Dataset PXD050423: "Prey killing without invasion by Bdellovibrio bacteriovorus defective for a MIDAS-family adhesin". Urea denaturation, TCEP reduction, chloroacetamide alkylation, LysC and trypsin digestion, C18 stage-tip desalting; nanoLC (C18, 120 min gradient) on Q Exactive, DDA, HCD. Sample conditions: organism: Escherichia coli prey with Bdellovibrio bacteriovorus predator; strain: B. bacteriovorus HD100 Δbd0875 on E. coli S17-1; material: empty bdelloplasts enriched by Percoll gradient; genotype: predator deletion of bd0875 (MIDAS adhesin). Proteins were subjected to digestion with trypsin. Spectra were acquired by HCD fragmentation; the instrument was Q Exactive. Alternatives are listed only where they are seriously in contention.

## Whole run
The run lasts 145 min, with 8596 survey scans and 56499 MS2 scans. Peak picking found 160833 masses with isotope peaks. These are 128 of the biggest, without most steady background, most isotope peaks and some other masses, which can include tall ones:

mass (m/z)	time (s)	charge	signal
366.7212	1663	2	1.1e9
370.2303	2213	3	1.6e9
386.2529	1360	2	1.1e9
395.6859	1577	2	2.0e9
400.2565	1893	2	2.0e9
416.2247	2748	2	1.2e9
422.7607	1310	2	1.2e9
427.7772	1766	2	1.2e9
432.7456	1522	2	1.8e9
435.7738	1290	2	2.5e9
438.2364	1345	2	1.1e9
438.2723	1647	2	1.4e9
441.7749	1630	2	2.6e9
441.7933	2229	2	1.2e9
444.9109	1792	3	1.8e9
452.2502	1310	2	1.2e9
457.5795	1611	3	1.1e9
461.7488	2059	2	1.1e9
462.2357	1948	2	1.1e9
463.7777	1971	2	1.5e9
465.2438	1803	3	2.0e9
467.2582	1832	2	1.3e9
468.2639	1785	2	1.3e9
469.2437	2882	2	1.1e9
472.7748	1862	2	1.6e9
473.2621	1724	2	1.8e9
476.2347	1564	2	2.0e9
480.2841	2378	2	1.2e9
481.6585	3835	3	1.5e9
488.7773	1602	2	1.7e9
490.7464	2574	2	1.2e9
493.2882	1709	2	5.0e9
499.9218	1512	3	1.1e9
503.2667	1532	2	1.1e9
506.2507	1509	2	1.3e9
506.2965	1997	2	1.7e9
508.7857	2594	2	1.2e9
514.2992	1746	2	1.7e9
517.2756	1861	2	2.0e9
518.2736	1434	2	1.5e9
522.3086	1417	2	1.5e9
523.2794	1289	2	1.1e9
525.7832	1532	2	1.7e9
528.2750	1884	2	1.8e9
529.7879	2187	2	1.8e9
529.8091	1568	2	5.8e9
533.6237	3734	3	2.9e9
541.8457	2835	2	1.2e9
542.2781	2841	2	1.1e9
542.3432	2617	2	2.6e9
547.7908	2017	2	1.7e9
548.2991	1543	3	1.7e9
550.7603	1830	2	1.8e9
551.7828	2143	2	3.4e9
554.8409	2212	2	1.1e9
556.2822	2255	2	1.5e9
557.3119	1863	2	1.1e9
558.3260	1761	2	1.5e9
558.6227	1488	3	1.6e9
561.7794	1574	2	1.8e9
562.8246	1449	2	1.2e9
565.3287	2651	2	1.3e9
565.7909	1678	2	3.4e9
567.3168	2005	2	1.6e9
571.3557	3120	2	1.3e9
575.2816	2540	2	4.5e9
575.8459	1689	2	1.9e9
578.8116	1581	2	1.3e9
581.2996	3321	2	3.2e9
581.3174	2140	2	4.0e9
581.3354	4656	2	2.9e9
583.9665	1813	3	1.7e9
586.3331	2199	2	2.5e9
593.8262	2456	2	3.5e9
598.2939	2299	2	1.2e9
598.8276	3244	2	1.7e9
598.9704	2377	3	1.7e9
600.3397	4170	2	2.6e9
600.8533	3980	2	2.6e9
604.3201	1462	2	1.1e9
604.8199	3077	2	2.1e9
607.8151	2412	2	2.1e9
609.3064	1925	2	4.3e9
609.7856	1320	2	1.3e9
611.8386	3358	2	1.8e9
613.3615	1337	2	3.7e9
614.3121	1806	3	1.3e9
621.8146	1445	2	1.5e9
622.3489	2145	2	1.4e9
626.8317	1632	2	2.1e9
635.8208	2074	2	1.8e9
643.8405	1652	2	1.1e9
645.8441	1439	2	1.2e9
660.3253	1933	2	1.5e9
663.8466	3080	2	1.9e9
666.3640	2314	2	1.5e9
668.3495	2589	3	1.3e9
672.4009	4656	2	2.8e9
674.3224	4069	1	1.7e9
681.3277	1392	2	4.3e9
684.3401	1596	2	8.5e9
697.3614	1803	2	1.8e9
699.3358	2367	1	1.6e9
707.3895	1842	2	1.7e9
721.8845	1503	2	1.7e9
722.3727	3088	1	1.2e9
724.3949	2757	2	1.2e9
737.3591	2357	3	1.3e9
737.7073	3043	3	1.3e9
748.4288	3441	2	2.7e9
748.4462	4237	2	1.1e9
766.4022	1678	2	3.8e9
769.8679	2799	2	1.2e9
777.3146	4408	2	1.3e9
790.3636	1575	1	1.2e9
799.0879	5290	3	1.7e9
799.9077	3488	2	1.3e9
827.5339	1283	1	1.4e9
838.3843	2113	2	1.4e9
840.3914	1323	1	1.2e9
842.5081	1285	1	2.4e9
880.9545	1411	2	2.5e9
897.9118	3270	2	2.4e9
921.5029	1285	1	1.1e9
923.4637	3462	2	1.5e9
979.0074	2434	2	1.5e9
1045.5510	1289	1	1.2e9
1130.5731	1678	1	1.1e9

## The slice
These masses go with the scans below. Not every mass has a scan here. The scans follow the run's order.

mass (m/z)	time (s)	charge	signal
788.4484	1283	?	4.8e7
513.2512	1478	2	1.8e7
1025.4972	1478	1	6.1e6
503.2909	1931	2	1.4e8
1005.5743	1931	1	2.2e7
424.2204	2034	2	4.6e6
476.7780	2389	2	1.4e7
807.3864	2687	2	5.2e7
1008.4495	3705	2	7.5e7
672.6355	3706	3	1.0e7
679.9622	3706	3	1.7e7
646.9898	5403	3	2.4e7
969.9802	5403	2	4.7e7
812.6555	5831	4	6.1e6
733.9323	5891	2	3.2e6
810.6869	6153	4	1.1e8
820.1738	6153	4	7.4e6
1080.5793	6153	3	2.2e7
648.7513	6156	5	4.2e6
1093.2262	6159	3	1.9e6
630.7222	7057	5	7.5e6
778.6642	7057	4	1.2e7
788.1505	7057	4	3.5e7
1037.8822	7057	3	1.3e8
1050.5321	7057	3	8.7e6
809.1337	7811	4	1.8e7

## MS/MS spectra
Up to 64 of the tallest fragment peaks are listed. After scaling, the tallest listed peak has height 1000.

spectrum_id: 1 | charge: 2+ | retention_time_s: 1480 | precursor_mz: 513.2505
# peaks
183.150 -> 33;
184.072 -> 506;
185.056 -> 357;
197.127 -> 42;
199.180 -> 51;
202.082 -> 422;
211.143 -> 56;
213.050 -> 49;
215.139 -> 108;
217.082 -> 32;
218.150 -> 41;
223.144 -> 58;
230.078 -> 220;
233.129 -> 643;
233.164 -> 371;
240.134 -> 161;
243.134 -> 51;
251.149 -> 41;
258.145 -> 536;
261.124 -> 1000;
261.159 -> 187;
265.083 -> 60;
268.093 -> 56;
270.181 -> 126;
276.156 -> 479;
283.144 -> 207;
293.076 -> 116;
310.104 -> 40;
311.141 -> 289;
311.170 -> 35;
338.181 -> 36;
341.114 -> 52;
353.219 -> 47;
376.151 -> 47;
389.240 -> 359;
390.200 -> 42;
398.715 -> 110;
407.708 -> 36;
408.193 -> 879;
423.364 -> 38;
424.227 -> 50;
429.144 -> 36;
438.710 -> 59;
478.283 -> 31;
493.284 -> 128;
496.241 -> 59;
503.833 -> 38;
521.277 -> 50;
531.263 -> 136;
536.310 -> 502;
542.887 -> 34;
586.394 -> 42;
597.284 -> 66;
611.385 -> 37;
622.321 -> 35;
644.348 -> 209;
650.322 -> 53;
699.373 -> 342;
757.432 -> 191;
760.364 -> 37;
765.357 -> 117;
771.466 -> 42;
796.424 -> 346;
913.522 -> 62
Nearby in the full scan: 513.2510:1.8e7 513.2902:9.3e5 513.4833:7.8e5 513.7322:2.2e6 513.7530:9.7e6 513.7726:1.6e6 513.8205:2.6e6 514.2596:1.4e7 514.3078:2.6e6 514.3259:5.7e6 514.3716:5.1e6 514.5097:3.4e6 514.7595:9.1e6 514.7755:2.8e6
Matched peaks:
* 276.156 = y2 +EK
* 389.240 = y3 +I
* 536.310 = y4 +F
* 699.373 = y5 +Y
* 796.424 = y6 +P
* 398.715 = y6(2+)
* 230.078 = b2 +ND
* 258.145 = y2-18
* 390.200 = y6-17(2+)
* 213.050 = b2-17
* 310.104 = b3-17
* 202.082 = a2
* 376.151 = int. DPY
* 408.193 = int. PYF
* 424.227 = int. YFI
* 521.277 = int. PYFI
* 650.322 = int. PYFIE
Sequence: NDPYFIEK
Match confidence: very high
Other candidates: none

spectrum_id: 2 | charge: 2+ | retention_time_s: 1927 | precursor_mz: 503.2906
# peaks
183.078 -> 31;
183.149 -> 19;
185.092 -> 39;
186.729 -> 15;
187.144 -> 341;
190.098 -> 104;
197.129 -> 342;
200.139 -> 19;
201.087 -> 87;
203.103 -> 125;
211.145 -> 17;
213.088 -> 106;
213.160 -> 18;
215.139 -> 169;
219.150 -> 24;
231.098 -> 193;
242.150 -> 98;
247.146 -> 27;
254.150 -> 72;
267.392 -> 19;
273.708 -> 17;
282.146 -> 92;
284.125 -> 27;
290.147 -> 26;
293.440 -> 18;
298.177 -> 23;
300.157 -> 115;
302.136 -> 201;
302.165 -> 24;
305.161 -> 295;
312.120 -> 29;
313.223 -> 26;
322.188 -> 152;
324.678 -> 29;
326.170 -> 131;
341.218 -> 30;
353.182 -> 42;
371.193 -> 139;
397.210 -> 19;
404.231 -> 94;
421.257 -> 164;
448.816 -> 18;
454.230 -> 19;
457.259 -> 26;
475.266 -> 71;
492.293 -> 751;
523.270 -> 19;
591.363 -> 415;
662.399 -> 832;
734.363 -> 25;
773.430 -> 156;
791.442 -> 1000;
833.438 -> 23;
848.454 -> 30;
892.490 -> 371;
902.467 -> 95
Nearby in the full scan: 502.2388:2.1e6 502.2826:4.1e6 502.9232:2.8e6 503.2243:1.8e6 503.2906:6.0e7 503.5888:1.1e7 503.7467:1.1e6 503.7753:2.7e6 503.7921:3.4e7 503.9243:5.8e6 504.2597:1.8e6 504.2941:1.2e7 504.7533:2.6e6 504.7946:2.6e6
Matched peaks:
* 322.188 = y2 +FR
* 421.257 = y3 +V
* 492.293 = y4 +A
* 591.363 = y5 +V
* 662.399 = y6 +A
* 791.442 = y7 +E
* 892.490 = y8 +T
* 215.139 = b2 +LT
* 305.161 = y2-17
* 404.231 = y3-17
* 475.266 = y4-17
* 773.430 = y7-18
* 197.129 = b2-18
* 326.170 = b3-18
* 397.210 = b4-18
* 187.144 = a2
* 183.078 = int. EA-18
* 201.087 = int. EA
* 203.103 = int. TE-28
* 213.088 = int. TE-18
* 219.150 = int. VF-28
* 231.098 = int. TE
* 242.150 = int. AVA
* 247.146 = int. VF
* 282.146 = int. EAV-18
* 284.125 = int. TEA-18
* 300.157 = int. EAV
* 302.136 = int. TEA
* 341.218 = int. AVAV
* 371.193 = int. EAVA
Sequence: LTEAVAVFR
Match confidence: very high
Other candidates: none

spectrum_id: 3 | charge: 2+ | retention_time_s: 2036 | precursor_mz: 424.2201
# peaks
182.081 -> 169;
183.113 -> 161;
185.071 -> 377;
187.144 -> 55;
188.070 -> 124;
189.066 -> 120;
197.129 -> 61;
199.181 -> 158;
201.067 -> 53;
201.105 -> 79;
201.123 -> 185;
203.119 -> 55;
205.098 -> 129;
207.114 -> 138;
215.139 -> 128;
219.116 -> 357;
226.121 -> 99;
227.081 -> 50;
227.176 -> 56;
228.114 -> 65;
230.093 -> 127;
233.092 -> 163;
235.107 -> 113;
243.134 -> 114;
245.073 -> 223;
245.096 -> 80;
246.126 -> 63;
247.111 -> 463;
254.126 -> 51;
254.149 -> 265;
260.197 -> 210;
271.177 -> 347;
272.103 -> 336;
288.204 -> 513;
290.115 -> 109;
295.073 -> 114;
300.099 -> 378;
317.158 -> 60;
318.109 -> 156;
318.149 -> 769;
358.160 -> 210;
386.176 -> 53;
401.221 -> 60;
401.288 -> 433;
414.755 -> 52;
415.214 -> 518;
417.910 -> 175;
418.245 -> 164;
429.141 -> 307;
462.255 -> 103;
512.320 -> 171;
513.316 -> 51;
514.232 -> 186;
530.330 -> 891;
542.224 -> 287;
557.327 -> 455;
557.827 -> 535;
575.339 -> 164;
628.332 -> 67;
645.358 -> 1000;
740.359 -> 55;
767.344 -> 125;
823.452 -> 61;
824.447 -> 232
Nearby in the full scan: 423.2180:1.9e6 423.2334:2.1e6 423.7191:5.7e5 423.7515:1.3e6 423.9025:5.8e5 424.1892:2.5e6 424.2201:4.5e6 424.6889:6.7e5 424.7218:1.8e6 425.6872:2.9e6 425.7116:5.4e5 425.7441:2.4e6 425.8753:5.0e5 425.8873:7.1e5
Matched peaks:
* 288.204 = y2 +IR
* 530.330 = y4 +IE
* 645.358 = y5 +D
* 318.109 = b3 +MAD
* 271.177 = y2-17
* 512.320 = y4-18
* 628.332 = y5-17
* 185.071 = b2-18
* 300.099 = b3-18
* 542.224 = b5-18
* 290.115 = a3
* 415.214 = prec-18(2+)
* 358.160 = int. DIE
Sequence: MADIEIR
Match confidence: very low
Other candidates: none

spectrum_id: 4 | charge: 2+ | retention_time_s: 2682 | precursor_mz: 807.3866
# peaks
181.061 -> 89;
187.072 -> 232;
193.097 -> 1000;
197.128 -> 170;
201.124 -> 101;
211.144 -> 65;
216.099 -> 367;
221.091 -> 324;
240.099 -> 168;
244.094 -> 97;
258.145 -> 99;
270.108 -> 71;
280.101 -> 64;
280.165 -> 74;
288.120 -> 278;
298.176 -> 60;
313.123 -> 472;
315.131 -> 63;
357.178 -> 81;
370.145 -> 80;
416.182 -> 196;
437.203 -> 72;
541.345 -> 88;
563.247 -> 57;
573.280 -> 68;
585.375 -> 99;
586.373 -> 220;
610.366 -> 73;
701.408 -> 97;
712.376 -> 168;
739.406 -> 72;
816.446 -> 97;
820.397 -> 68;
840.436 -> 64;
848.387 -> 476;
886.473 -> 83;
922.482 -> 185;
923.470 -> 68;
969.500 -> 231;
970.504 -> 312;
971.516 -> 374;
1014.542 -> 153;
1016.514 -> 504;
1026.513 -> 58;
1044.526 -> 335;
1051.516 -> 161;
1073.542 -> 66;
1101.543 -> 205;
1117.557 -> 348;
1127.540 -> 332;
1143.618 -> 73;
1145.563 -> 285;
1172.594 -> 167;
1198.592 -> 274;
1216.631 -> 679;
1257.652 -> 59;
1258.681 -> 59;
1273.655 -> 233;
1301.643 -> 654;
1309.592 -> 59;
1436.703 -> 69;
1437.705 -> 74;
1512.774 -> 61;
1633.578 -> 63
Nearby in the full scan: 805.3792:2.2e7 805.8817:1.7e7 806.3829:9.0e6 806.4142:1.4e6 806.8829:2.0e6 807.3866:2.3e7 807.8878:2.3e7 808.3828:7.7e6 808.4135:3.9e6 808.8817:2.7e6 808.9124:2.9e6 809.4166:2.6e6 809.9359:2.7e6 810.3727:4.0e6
Matched peaks:
* 313.123 = y2 +YM
* 370.145 = y3 +G
* 922.482 = y8
* 1051.516 = y9 +E
* 1198.592 = y10 +F
* 288.120 = b3 +TGE
* 416.182 = b4 +Q
* 563.247 = b5 +F
* 848.387 = b7 +ER
* 1044.526 = b9 +PV
* 1145.563 = b10 +T
* 573.280 = b10(2+)
* 1301.643 = b12 +VG
* 1437.705 = y12-18
* 270.108 = b3-18
* 1026.513 = b9-18
* 1127.540 = b10-18
* 820.397 = a7
* 1016.514 = a9
* 1273.655 = a12
* 258.145 = int. TVG
* 280.165 = int. PVT-18
* 298.176 = int. PVT
* 315.131 = int. GEQ
Sequence: TGEQFERPVTVGYM
Match confidence: very high
Other candidates: none

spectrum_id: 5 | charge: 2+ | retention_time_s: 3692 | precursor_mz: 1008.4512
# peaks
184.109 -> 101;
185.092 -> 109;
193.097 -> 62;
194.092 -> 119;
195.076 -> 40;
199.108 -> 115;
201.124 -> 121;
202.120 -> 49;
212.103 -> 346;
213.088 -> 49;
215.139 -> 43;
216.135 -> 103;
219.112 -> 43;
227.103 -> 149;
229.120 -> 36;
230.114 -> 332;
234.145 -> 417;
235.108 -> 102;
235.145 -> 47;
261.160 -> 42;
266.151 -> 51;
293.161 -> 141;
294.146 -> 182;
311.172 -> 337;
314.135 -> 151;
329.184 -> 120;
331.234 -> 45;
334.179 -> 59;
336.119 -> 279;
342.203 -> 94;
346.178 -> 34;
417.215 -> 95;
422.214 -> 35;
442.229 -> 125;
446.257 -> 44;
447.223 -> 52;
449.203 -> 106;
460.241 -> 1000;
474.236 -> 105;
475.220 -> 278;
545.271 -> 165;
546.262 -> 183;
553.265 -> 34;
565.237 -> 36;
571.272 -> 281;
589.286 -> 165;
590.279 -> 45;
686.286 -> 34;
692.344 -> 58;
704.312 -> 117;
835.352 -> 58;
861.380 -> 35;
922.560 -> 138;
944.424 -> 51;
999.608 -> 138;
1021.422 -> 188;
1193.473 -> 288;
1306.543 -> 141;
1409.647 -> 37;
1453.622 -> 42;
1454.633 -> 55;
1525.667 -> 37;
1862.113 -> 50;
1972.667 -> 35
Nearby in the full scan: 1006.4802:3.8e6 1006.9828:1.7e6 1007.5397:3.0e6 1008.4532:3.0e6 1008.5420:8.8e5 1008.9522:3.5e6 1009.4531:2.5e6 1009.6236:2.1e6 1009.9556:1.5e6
Matched peaks:
* 234.145 = y2 +SK
* 460.241 = y4 +PE
* 589.286 = y5 +E
* 704.312 = y6 +D
* 835.352 = y7 +M
* 1021.422 = y9 +GE
* 1193.473 = y11 +GD
* 1306.543 = y12 +L
* 1453.622 = y13 +F
* 944.424 = y17(2+)
* 230.114 = b2 +QT
* 329.184 = b3 +V
* 216.135 = y2-18
* 442.229 = y4-18
* 571.272 = y5-18
* 212.103 = b2-18
* 213.088 = b2-17
* 311.172 = b3-18
* 474.236 = b4-18
* 475.220 = b4-17
* 545.271 = b5-18
* 546.262 = b5-17
* 692.344 = b6-18
* 202.120 = a2
* 199.108 = int. EP-28
* 201.124 = int. TV
* 219.112 = int. AF
* 227.103 = int. EP
* 235.108 = int. YA
* 261.160 = int. FL
* 314.135 = int. PES
* 334.179 = int. VYA
* 1454.633 = y13 M+1
Sequence: QTVYAFLGDGEMDEPESK
Match confidence: very high
Other candidates: none

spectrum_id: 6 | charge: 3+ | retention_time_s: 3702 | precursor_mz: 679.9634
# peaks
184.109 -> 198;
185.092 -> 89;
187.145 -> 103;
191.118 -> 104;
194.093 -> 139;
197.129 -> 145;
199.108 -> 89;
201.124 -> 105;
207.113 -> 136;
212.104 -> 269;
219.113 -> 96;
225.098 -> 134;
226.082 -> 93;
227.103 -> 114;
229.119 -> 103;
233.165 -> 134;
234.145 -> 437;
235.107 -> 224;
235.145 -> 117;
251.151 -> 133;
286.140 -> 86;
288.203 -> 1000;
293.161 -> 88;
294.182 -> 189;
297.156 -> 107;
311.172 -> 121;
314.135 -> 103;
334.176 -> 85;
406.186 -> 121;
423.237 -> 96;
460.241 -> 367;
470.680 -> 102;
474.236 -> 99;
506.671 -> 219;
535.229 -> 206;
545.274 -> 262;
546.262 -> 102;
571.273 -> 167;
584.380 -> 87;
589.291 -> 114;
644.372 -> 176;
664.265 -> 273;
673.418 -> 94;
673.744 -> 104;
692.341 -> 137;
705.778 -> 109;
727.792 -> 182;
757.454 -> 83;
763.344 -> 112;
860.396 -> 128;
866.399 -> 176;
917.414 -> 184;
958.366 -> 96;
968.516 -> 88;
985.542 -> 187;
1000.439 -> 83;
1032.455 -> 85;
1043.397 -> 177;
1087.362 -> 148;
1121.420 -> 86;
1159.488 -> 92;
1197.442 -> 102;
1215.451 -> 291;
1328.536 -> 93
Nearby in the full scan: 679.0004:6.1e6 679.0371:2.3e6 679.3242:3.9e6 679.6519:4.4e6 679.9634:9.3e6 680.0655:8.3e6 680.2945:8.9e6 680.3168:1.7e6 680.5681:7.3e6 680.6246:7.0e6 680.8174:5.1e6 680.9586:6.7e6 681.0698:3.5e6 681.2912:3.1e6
Matched peaks:
* 234.145 = y2 +SK
* 460.241 = y4 +PE
* 589.291 = y5 +E
* 1043.397 = y9
* 1215.451 = y11 +GD
* 1328.536 = y12 +L
* 571.273 = y5-18
* 286.140 = y5-18(2+)
* 1197.442 = y11-18
* 212.104 = b2-18
* 311.172 = b3-18
* 474.236 = b4-18
* 545.274 = b5-18
* 546.262 = b5-17
* 692.341 = b6-18
* 314.135 = int. PES
* 334.176 = int. VYA
Sequence: QTVYAFLGDGEMDEPESK and a sodium ion in place of a proton (+21.982 Da), position not fixed by the fragments
Match confidence: low
Other candidates: none

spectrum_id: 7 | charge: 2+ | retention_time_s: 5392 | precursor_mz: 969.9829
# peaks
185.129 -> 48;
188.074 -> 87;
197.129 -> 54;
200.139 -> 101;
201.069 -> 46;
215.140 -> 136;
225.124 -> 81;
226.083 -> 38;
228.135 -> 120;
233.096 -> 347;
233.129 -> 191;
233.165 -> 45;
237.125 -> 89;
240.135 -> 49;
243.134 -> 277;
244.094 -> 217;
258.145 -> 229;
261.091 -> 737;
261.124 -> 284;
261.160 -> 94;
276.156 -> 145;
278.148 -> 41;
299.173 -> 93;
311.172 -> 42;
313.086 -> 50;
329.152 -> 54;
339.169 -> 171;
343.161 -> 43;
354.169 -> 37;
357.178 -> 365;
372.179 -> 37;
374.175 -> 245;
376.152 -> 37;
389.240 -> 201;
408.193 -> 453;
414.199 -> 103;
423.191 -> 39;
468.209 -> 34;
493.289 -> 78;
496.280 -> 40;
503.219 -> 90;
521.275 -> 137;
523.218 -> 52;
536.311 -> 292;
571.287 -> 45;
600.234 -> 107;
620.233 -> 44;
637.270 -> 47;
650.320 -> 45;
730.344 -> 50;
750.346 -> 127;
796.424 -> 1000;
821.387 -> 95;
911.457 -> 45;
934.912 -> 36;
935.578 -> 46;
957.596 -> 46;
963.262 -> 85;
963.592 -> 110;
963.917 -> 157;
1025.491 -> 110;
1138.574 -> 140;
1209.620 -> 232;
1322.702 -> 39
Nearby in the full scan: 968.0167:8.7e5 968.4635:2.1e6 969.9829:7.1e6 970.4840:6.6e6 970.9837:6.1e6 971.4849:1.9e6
Compared with scan 1, the neutral mass is about 913.46 Da heavier. Recurring here: scan 1's y2, y3, y4 and y6.
Matched peaks:
* 276.156 = y2 +EK
* 389.240 = y3 +I
* 536.311 = y4 +F
* 796.424 = y6 +PY
* 911.457 = y7 +D
* 1025.491 = y8 +N
* 1138.574 = y9 +L
* 1209.620 = y10 +A
* 1322.702 = y11 +I
* 261.091 = b2 +ME
* 374.175 = b3 +L
* 503.219 = b4 +E
* 730.344 = b6 +NI
* 258.145 = y2-18
* 600.234 = b5-17
* 233.096 = a2
* 185.129 = int. IA
* 200.139 = int. NI-28
* 215.140 = int. EL-28
* 225.124 = int. EL-18
* 226.083 = int. EN-18
* 228.135 = int. NI
* 233.129 = int. PY-28
* 233.165 = int. FI-28
* 243.134 = int. EL
* 244.094 = int. EN
* 261.124 = int. PY
* 261.160 = int. FI
* 299.173 = int. NIA
* 339.169 = int. LEN-18
* 343.161 = int. LND
* 354.169 = int. ELE-18
* 357.178 = int. LEN
* 372.179 = int. ELE
* 376.152 = int. DPY
* 408.193 = int. PYF
* 414.199 = int. ALND
* 521.275 = int. PYFI
* 523.218 = int. DPYF
* 650.320 = int. PYFIE
Sequence: MELENIALNDPYFIEK
Match confidence: very high
Other candidates: none

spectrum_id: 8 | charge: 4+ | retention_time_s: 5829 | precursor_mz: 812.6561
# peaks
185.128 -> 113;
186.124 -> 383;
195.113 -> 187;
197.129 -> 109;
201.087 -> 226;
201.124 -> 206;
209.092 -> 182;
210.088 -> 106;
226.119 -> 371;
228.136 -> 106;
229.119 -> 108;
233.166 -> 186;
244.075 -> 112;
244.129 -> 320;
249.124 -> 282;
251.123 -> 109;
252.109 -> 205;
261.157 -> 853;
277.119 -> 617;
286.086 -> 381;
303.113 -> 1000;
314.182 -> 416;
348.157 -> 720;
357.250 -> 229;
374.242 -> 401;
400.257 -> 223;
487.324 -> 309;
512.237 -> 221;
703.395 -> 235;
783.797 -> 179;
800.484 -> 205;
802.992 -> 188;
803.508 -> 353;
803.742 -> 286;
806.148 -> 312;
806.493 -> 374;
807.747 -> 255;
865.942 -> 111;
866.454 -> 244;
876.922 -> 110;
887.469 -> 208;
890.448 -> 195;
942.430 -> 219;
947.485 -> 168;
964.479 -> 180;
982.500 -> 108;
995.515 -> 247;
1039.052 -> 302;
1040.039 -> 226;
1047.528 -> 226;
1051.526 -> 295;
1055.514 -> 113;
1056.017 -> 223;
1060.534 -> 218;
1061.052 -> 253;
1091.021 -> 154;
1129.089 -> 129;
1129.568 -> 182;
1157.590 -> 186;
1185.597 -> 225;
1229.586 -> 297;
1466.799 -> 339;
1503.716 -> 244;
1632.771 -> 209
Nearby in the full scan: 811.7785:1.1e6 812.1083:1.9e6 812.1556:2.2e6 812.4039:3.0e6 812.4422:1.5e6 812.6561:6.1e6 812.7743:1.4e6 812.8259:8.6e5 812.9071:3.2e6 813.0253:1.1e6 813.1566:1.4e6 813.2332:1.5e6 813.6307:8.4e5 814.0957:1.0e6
Matched peaks:
* 261.157 = y2 +NK
* 374.242 = y3 +L
* 487.324 = y4 +I
* 703.395 = y6 +TD
* 866.454 = y7 +Y
* 1051.526 = y9 +NA
* 887.469 = y15(2+)
* 995.515 = y17(2+) +SE
* 1185.597 = y20(2+) +NHE
* 303.113 = b3 +NGM
* 244.129 = y2-17
* 286.086 = b3-17
* 348.157 = int. FEA
Sequence: NGMFEAIINHESEQIRPLDNAYTDILNK as its M+2 isotope
Match confidence: high
Other candidates: none

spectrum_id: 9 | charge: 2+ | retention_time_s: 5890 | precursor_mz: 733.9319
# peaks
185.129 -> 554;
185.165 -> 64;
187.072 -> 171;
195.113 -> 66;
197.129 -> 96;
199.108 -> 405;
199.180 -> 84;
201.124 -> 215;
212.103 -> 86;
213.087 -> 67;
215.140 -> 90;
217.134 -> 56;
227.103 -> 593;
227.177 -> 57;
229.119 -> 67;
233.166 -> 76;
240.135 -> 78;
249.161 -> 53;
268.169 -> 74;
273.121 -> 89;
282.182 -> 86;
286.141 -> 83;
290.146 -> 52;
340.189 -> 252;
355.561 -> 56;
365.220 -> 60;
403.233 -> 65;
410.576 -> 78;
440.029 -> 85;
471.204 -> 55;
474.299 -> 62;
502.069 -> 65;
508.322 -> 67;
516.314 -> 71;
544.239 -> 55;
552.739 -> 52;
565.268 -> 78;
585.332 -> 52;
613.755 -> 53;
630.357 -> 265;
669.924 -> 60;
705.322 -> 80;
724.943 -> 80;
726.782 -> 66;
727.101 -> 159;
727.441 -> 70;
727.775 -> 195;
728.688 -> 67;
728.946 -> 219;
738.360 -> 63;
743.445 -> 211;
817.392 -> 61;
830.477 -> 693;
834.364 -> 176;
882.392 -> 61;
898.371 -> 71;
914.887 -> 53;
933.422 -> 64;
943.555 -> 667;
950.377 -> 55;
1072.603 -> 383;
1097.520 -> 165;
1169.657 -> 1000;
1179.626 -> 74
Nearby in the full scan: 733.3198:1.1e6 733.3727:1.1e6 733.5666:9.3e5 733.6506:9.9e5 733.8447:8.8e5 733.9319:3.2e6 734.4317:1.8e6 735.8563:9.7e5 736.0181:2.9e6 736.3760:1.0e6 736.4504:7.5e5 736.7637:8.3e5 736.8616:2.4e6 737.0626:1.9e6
Matched peaks:
* 290.146 = y2 +DR
* 403.233 = y3 +I
* 516.314 = y4 +I
* 630.357 = y5 +N
* 743.445 = y6 +L
* 830.477 = y7 +S
* 943.555 = y8 +L
* 1072.603 = y9 +E
* 1169.657 = y10 +P
* 585.332 = y10(2+)
* 185.129 = b2 +AI
* 273.121 = y2-17
* 199.108 = int. PE-28
* 199.180 = int. IL-28
* 201.124 = int. LS
* 227.103 = int. PE
* 227.177 = int. IL
* 229.119 = int. ID
* 340.189 = int. LPE
Sequence: AILPELSLNIIDR
Match confidence: very high
Other candidates: none

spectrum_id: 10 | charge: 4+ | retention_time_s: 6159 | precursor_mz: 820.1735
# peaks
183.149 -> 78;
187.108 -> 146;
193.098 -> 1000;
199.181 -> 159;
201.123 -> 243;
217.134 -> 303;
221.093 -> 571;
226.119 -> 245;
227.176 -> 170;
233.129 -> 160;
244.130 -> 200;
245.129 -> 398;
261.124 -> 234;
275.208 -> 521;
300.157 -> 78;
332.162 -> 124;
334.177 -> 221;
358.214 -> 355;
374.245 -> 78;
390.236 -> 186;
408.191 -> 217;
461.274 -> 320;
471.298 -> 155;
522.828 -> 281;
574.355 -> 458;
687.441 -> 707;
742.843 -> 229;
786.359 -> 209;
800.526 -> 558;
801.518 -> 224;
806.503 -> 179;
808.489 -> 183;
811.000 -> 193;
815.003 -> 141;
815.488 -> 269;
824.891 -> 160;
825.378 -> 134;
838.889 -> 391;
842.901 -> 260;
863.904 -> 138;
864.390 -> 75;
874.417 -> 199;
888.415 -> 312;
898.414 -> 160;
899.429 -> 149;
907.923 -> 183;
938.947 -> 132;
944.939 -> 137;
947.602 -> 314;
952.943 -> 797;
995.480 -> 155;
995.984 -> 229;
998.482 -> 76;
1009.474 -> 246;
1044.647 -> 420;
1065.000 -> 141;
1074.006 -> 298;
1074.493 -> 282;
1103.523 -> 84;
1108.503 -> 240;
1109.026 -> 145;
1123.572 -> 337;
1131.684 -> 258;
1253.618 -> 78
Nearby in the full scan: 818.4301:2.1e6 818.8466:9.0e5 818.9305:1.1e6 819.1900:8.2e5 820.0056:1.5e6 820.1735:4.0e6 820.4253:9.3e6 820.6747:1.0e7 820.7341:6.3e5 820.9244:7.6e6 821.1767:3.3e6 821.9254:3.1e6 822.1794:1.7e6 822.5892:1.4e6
Matched peaks:
* 275.208 = y2 +KK
* 390.236 = y3 +D
* 461.274 = y4 +A
* 574.355 = y5 +L
* 687.441 = y6 +L
* 800.526 = y7 +I
* 947.602 = y8 +F
* 1044.647 = y9 +P
* 522.828 = y9(2+)
* 1131.684 = y10 +S
* 221.093 = b2 +GY
* 334.177 = b3 +L
* 838.889 = b15(2+)
* 888.415 = b16(2+) +V
* 952.943 = b17(2+) +E
* 1074.006 = b19(2+) +LE
* 187.108 = y3-17(2+)
* 1065.000 = b19-18(2+)
* 193.098 = a2
* 199.181 = int. IL-28
* 201.123 = int. LS
* 217.134 = int. PF-28
* 227.176 = int. IL
* 233.129 = int. PY-28
* 244.130 = int. DK
* 245.129 = int. PF
* 261.124 = int. PY
* 300.157 = int. AVE
* 332.162 = int. SPF
* 358.214 = int. PFI
* 374.245 = int. FIL
* 408.191 = int. PYF
* 471.298 = int. PFIL
Sequence: GYLSPYFINKPETGAVELESPFILLADKK, carrying a calcium ion in place of two protons (+37.947 Da) at an undetermined site
Match confidence: high
Other candidates: none

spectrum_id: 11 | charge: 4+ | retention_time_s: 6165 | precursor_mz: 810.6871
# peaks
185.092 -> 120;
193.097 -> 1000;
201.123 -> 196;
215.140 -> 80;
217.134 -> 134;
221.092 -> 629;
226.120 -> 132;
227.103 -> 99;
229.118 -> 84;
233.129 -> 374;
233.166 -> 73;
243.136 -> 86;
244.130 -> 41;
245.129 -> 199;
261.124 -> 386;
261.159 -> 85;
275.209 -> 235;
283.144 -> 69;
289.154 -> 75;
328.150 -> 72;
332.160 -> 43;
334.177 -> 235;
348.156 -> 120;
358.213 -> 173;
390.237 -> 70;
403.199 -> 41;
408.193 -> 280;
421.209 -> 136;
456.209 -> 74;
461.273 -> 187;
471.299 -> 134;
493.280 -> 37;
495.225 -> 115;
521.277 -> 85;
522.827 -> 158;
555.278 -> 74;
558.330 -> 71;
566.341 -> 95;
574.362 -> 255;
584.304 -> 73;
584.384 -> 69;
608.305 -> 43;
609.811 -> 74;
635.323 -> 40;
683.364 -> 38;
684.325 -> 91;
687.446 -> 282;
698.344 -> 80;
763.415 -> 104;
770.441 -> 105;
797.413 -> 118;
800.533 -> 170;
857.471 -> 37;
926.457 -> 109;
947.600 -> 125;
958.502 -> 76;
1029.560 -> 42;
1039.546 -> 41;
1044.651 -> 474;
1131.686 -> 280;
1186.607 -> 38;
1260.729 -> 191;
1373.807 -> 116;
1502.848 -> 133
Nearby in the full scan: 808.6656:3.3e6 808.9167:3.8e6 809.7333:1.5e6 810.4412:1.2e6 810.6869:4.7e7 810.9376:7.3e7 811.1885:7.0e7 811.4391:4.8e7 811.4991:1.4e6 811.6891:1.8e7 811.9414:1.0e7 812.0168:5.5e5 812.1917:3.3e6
Relative to scan 10, the neutral mass is about 37.95 Da lighter. The peaks in common include scan 10's y4, y5, y6, y7, y8, y9, y9(2+) and y10.
Matched peaks:
* 275.209 = y2 +KK
* 390.237 = y3 +D
* 461.273 = y4 +A
* 574.362 = y5 +L
* 687.446 = y6 +L
* 800.533 = y7 +I
* 947.600 = y8 +F
* 1044.651 = y9 +P
* 522.827 = y9(2+)
* 1131.686 = y10 +S
* 566.341 = y10(2+)
* 1260.729 = y11 +E
* 1373.807 = y12 +L
* 1502.848 = y13 +E
* 558.330 = y15(3+) +AV
* 221.092 = b2 +GY
* 334.177 = b3 +L
* 421.209 = b4 +S
* 403.199 = b4-18
* 193.097 = a2
* 185.092 = int. SP
* 201.123 = int. LS
* 215.140 = int. EL-28
* 217.134 = int. PF-28
* 227.103 = int. PE
* 229.118 = int. VE
* 233.129 = int. PY-28
* 233.166 = int. FI-28
* 243.136 = int. EL
* 244.130 = int. DK
* 245.129 = int. PF
* 261.124 = int. PY
* 261.159 = int. FI
* 328.150 = int. PET
* 332.160 = int. SPF
* 348.156 = int. SPY
* 358.213 = int. PFI
* 408.193 = int. PYF
* 456.209 = int. PETGA
* 471.299 = int. PFIL
* 495.225 = int. SPYF
* 521.277 = int. PYFI
* 555.278 = int. PETGAV
* 584.384 = int. PFILL
* 635.323 = int. PYFIN
* 763.415 = int. PYFINK
Sequence: GYLSPYFINKPETGAVELESPFILLADKK
Match confidence: very high
Other candidates: none

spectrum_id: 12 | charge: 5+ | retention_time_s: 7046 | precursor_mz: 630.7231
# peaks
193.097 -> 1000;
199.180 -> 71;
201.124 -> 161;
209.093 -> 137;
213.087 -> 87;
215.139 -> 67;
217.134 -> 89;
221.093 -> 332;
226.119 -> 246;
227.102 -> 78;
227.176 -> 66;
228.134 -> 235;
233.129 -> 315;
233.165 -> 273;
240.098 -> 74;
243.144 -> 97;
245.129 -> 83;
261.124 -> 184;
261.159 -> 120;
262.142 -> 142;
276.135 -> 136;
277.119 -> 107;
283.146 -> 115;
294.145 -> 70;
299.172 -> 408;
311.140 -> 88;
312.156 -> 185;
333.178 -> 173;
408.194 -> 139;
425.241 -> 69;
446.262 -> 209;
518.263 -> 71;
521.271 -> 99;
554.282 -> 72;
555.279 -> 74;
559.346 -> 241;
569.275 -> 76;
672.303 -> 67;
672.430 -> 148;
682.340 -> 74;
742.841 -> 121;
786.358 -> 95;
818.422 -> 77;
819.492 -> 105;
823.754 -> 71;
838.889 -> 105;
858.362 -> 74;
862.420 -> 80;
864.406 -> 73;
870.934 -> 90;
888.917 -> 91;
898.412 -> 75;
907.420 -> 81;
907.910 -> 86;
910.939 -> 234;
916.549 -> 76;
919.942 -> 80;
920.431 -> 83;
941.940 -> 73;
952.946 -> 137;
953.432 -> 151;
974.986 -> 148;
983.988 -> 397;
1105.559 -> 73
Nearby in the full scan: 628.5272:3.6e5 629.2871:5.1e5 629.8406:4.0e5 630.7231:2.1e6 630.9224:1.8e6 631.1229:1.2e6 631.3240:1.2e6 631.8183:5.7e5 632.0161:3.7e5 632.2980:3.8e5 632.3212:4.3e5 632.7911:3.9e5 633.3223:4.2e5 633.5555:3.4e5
Matched peaks: -
Sequence: no reliable match

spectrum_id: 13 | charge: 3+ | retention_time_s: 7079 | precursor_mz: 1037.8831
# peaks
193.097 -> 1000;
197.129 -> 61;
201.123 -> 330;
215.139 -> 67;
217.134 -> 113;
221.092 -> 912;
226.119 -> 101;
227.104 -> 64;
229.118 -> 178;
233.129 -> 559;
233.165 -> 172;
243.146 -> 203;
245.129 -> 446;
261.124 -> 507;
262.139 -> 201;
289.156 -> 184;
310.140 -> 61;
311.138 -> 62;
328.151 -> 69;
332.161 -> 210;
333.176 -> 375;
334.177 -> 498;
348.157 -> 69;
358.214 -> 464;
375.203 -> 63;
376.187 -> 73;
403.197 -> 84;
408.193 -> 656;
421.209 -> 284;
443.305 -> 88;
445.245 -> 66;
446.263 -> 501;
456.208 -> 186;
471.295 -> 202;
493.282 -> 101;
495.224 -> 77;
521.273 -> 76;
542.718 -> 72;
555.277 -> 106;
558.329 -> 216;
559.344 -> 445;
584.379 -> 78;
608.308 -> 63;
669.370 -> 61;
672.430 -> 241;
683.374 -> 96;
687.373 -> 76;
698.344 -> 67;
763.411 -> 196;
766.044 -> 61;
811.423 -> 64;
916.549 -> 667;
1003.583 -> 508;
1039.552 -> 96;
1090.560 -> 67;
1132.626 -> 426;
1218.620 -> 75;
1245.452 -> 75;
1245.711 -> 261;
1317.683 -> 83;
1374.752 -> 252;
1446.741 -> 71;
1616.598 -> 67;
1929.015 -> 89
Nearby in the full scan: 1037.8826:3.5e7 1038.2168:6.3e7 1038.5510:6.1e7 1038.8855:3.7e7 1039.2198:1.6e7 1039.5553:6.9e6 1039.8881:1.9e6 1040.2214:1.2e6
Relative to scan 11, this peptide measures about 128.09 Da lighter. Recurring here: scan 11's b2, b3 and b4. Moved by the same mass: that scan's y3 to 262.139 (y2 here), y4 to 333.176 (y3 here), y5 to 446.263 (y4 here), y6 to 559.344 (y5 here), y7 to 672.430 (y6 here).
Matched peaks:
* 262.139 = y2 +DK
* 333.176 = y3 +A
* 446.263 = y4 +L
* 559.344 = y5 +L
* 672.430 = y6 +I
* 916.549 = y8 +PF
* 1003.583 = y9 +S
* 1132.626 = y10 +E
* 1245.711 = y11 +L
* 1374.752 = y12 +E
* 1929.015 = y18
* 221.092 = b2 +GY
* 334.177 = b3 +L
* 421.209 = b4 +S
* 403.197 = b4-18
* 193.097 = a2
* 201.123 = int. LS
* 217.134 = int. PF-28
* 227.104 = int. PE
* 229.118 = int. VE
* 233.129 = int. PY-28
* 243.146 = int. NK
* 245.129 = int. PF
* 261.124 = int. PY
* 310.140 = int. PET-18
* 311.138 = int. YF
* 328.151 = int. PET
* 332.161 = int. SPF
* 348.157 = int. SPY
* 358.214 = int. PFI
* 375.203 = int. FIN
* 408.193 = int. PYF
* 445.245 = int. SPFI
* 456.208 = int. PETGA
* 471.295 = int. PFIL
* 495.224 = int. SPYF
* 521.273 = int. PYFI
* 555.277 = int. PETGAV
* 584.379 = int. PFILL
* 763.411 = int. PYFINK
Sequence: GYLSPYFINKPETGAVELESPFILLADK
Match confidence: very high
Other candidates: none

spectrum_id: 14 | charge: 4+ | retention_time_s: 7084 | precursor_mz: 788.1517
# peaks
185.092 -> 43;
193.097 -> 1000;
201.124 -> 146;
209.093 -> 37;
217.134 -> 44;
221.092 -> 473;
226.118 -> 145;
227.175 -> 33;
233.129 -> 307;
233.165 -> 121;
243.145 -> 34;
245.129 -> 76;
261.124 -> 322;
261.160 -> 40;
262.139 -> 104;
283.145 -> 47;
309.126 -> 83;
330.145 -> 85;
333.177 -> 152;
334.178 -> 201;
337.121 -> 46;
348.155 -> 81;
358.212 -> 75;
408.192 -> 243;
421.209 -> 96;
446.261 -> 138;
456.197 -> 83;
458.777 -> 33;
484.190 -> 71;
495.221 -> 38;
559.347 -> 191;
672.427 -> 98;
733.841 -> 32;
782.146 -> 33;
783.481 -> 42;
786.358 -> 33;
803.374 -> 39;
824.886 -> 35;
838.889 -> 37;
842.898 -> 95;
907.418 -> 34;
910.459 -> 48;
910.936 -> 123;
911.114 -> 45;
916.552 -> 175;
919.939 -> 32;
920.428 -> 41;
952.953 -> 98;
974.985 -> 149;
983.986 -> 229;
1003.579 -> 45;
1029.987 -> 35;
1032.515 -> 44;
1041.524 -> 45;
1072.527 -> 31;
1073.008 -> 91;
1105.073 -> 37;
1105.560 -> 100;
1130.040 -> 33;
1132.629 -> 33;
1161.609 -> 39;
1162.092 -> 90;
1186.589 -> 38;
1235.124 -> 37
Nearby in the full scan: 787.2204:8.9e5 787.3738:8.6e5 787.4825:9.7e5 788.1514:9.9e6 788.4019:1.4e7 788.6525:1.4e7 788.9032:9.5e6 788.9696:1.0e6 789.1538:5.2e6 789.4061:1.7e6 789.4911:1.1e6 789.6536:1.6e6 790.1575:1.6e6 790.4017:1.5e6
Relative to scan 13, this peptide measures about 37.95 Da heavier. The peaks in common include scan 13's y2, y3, y4, y5, y6, y8, y9 and y10.
Matched peaks:
* 262.139 = y2 +DK
* 333.177 = y3 +A
* 446.261 = y4 +L
* 559.347 = y5 +L
* 672.427 = y6 +I
* 916.552 = y8 +PF
* 458.777 = y8(2+)
* 1003.579 = y9 +S
* 1132.629 = y10 +E
* 983.986 = y18(2+)
* 1105.073 = y20(2+) +NK
* 1161.609 = y21(2+) +I
* 1235.124 = y22(2+) +F
* 910.459 = y24(3+) +PY
* 221.092 = b2 +GY
* 334.178 = b3 +L
* 421.209 = b4 +S
* 803.374 = b14(2+)
* 838.889 = b15(2+) +A
* 952.953 = b17(2+) +VE
* 974.985 = y18-18(2+)
* 193.097 = a2
* 185.092 = int. SP
* 201.124 = int. LS
* 217.134 = int. PF-28
* 227.175 = int. IL
* 233.129 = int. PY-28
* 233.165 = int. FI-28
* 243.145 = int. NK
* 245.129 = int. PF
* 261.124 = int. PY
* 261.160 = int. FI
* 330.145 = int. SPY-18
* 348.155 = int. SPY
* 358.212 = int. PFI
* 408.192 = int. PYF
Sequence: GYLSPYFINKPETGAVELESPFILLADK and a calcium ion in place of two protons (+37.947 Da), position not fixed by the fragments
Match confidence: high
Other candidates: none

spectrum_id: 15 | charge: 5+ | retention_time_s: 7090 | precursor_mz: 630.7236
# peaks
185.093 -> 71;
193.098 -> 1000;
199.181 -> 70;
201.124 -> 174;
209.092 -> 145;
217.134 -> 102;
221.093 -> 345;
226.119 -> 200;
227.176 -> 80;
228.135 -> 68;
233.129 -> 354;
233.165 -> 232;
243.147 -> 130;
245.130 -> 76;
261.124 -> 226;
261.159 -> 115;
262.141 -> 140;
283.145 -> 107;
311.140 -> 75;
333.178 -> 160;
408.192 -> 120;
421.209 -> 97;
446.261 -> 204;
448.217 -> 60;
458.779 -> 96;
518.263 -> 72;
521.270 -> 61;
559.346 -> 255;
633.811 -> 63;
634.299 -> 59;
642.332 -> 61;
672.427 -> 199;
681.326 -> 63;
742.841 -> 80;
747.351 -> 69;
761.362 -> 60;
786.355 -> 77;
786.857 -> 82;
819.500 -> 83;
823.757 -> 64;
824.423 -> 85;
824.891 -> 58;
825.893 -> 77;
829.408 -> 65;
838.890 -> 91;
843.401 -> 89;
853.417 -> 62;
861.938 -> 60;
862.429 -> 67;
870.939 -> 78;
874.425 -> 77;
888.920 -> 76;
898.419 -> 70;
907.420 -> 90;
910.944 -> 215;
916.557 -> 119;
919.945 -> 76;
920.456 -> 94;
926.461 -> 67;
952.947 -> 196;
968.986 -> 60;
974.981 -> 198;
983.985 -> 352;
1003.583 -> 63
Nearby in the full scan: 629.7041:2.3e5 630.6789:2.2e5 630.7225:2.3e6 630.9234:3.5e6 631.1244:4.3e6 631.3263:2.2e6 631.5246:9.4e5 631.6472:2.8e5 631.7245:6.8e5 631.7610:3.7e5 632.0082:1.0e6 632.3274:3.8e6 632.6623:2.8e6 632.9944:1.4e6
Relative to scan 13, this peptide measures about 37.95 Da heavier. The peaks in common include that scan's b4, y2, y3, y4, y5, y6, y8 and y9.
Matched peaks:
* 262.141 = y2 +DK
* 333.178 = y3 +A
* 446.261 = y4 +L
* 559.346 = y5 +L
* 672.427 = y6 +I
* 819.500 = y7 +F
* 916.557 = y8 +P
* 458.779 = y8(2+)
* 1003.583 = y9 +S
* 642.332 = y11(2+) +LE(k)
* 870.939 = y16(2+)
* 983.985 = y18(2+) +PE
* 823.757 = y22(3+)
* 221.093 = b2 +GY
* 421.209 = b4 +LS
* 518.263 = b5 +P
* 681.326 = b6 +Y
* 861.938 = y16-18(2+)
* 862.429 = y16-17(2+)
* 926.461 = y17-18(2+)
* 974.981 = y18-18(2+)
* 193.098 = a2
* 185.093 = int. SP
* 199.181 = int. IL-28
* 201.124 = int. LS
* 217.134 = int. PF-28
* 227.176 = int. IL
* 228.135 = int. IN
* 233.129 = int. PY-28
* 233.165 = int. FI-28
* 243.147 = int. NK
* 245.130 = int. PF
* 261.124 = int. PY
* 261.159 = int. FI
* 283.145 = int. YF-28
* 311.140 = int. YF
* 408.192 = int. PYF
Sequence: GYLSPYFINKPETGAVELESPFILLADK, carrying a potassium ion in place of a proton (+37.956 Da) at an undetermined site
Match confidence: high
Other candidates: none

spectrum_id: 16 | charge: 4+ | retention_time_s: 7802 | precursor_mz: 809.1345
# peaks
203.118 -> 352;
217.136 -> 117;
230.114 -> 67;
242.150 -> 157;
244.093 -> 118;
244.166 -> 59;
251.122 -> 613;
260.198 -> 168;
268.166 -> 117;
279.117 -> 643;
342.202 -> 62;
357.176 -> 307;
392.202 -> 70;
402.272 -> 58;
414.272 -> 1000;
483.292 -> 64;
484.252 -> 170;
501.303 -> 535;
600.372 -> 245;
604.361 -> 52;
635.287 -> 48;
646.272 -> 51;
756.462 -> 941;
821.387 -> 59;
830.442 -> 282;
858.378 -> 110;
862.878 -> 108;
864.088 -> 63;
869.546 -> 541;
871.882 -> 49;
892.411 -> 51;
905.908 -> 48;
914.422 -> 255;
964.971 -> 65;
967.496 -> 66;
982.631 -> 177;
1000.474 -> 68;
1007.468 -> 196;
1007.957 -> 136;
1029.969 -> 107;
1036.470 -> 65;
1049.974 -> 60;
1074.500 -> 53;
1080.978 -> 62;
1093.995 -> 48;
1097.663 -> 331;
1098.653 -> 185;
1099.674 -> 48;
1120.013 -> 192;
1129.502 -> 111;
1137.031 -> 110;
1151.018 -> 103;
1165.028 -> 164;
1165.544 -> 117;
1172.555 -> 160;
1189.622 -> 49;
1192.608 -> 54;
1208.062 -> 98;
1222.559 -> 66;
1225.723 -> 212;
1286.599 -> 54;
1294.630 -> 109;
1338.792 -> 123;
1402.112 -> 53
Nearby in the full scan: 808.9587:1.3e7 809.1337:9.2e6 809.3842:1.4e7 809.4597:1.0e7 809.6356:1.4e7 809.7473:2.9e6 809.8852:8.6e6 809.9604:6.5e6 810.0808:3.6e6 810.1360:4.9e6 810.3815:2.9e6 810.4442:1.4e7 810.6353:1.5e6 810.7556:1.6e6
Matched peaks: -
Sequence: no reliable match

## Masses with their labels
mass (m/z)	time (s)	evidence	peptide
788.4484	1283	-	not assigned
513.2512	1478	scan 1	NDPYFIEK
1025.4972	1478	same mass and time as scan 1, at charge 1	NDPYFIEK
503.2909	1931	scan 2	LTEAVAVFR
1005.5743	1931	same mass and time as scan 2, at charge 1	LTEAVAVFR
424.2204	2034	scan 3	MADIEIR (only a guess)
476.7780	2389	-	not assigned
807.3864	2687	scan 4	TGEQFERPVTVGYM
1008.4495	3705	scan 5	QTVYAFLGDGEMDEPESK
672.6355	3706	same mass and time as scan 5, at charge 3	QTVYAFLGDGEMDEPESK
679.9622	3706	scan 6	QTVYAFLGDGEMDEPESK, carrying a sodium ion in place of a proton (+21.982 Da) at an undetermined site (only a guess)
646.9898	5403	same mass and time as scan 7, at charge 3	MELENIALNDPYFIEK
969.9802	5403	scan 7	MELENIALNDPYFIEK
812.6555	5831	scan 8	NGMFEAIINHESEQIRPLDNAYTDILNK as its M+2 isotope
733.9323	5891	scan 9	AILPELSLNIIDR
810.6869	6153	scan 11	GYLSPYFINKPETGAVELESPFILLADKK
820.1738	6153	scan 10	GYLSPYFINKPETGAVELESPFILLADKK with a calcium ion in place of two protons (+37.947 Da); the site is not settled
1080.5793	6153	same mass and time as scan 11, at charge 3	GYLSPYFINKPETGAVELESPFILLADKK
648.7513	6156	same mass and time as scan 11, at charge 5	GYLSPYFINKPETGAVELESPFILLADKK
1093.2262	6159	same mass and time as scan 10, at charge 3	GYLSPYFINKPETGAVELESPFILLADKK plus a calcium ion in place of two protons (+37.947 Da), site not determined
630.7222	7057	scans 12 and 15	GYLSPYFINKPETGAVELESPFILLADK, carrying a potassium ion in place of a proton (+37.956 Da) at an undetermined site
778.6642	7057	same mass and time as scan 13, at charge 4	GYLSPYFINKPETGAVELESPFILLADK
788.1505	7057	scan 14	GYLSPYFINKPETGAVELESPFILLADK + a calcium ion in place of two protons (+37.947 Da) (site open)
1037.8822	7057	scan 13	GYLSPYFINKPETGAVELESPFILLADK
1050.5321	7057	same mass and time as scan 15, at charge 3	GYLSPYFINKPETGAVELESPFILLADK plus a potassium ion in place of a proton (+37.956 Da), site not determined
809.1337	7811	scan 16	not assigned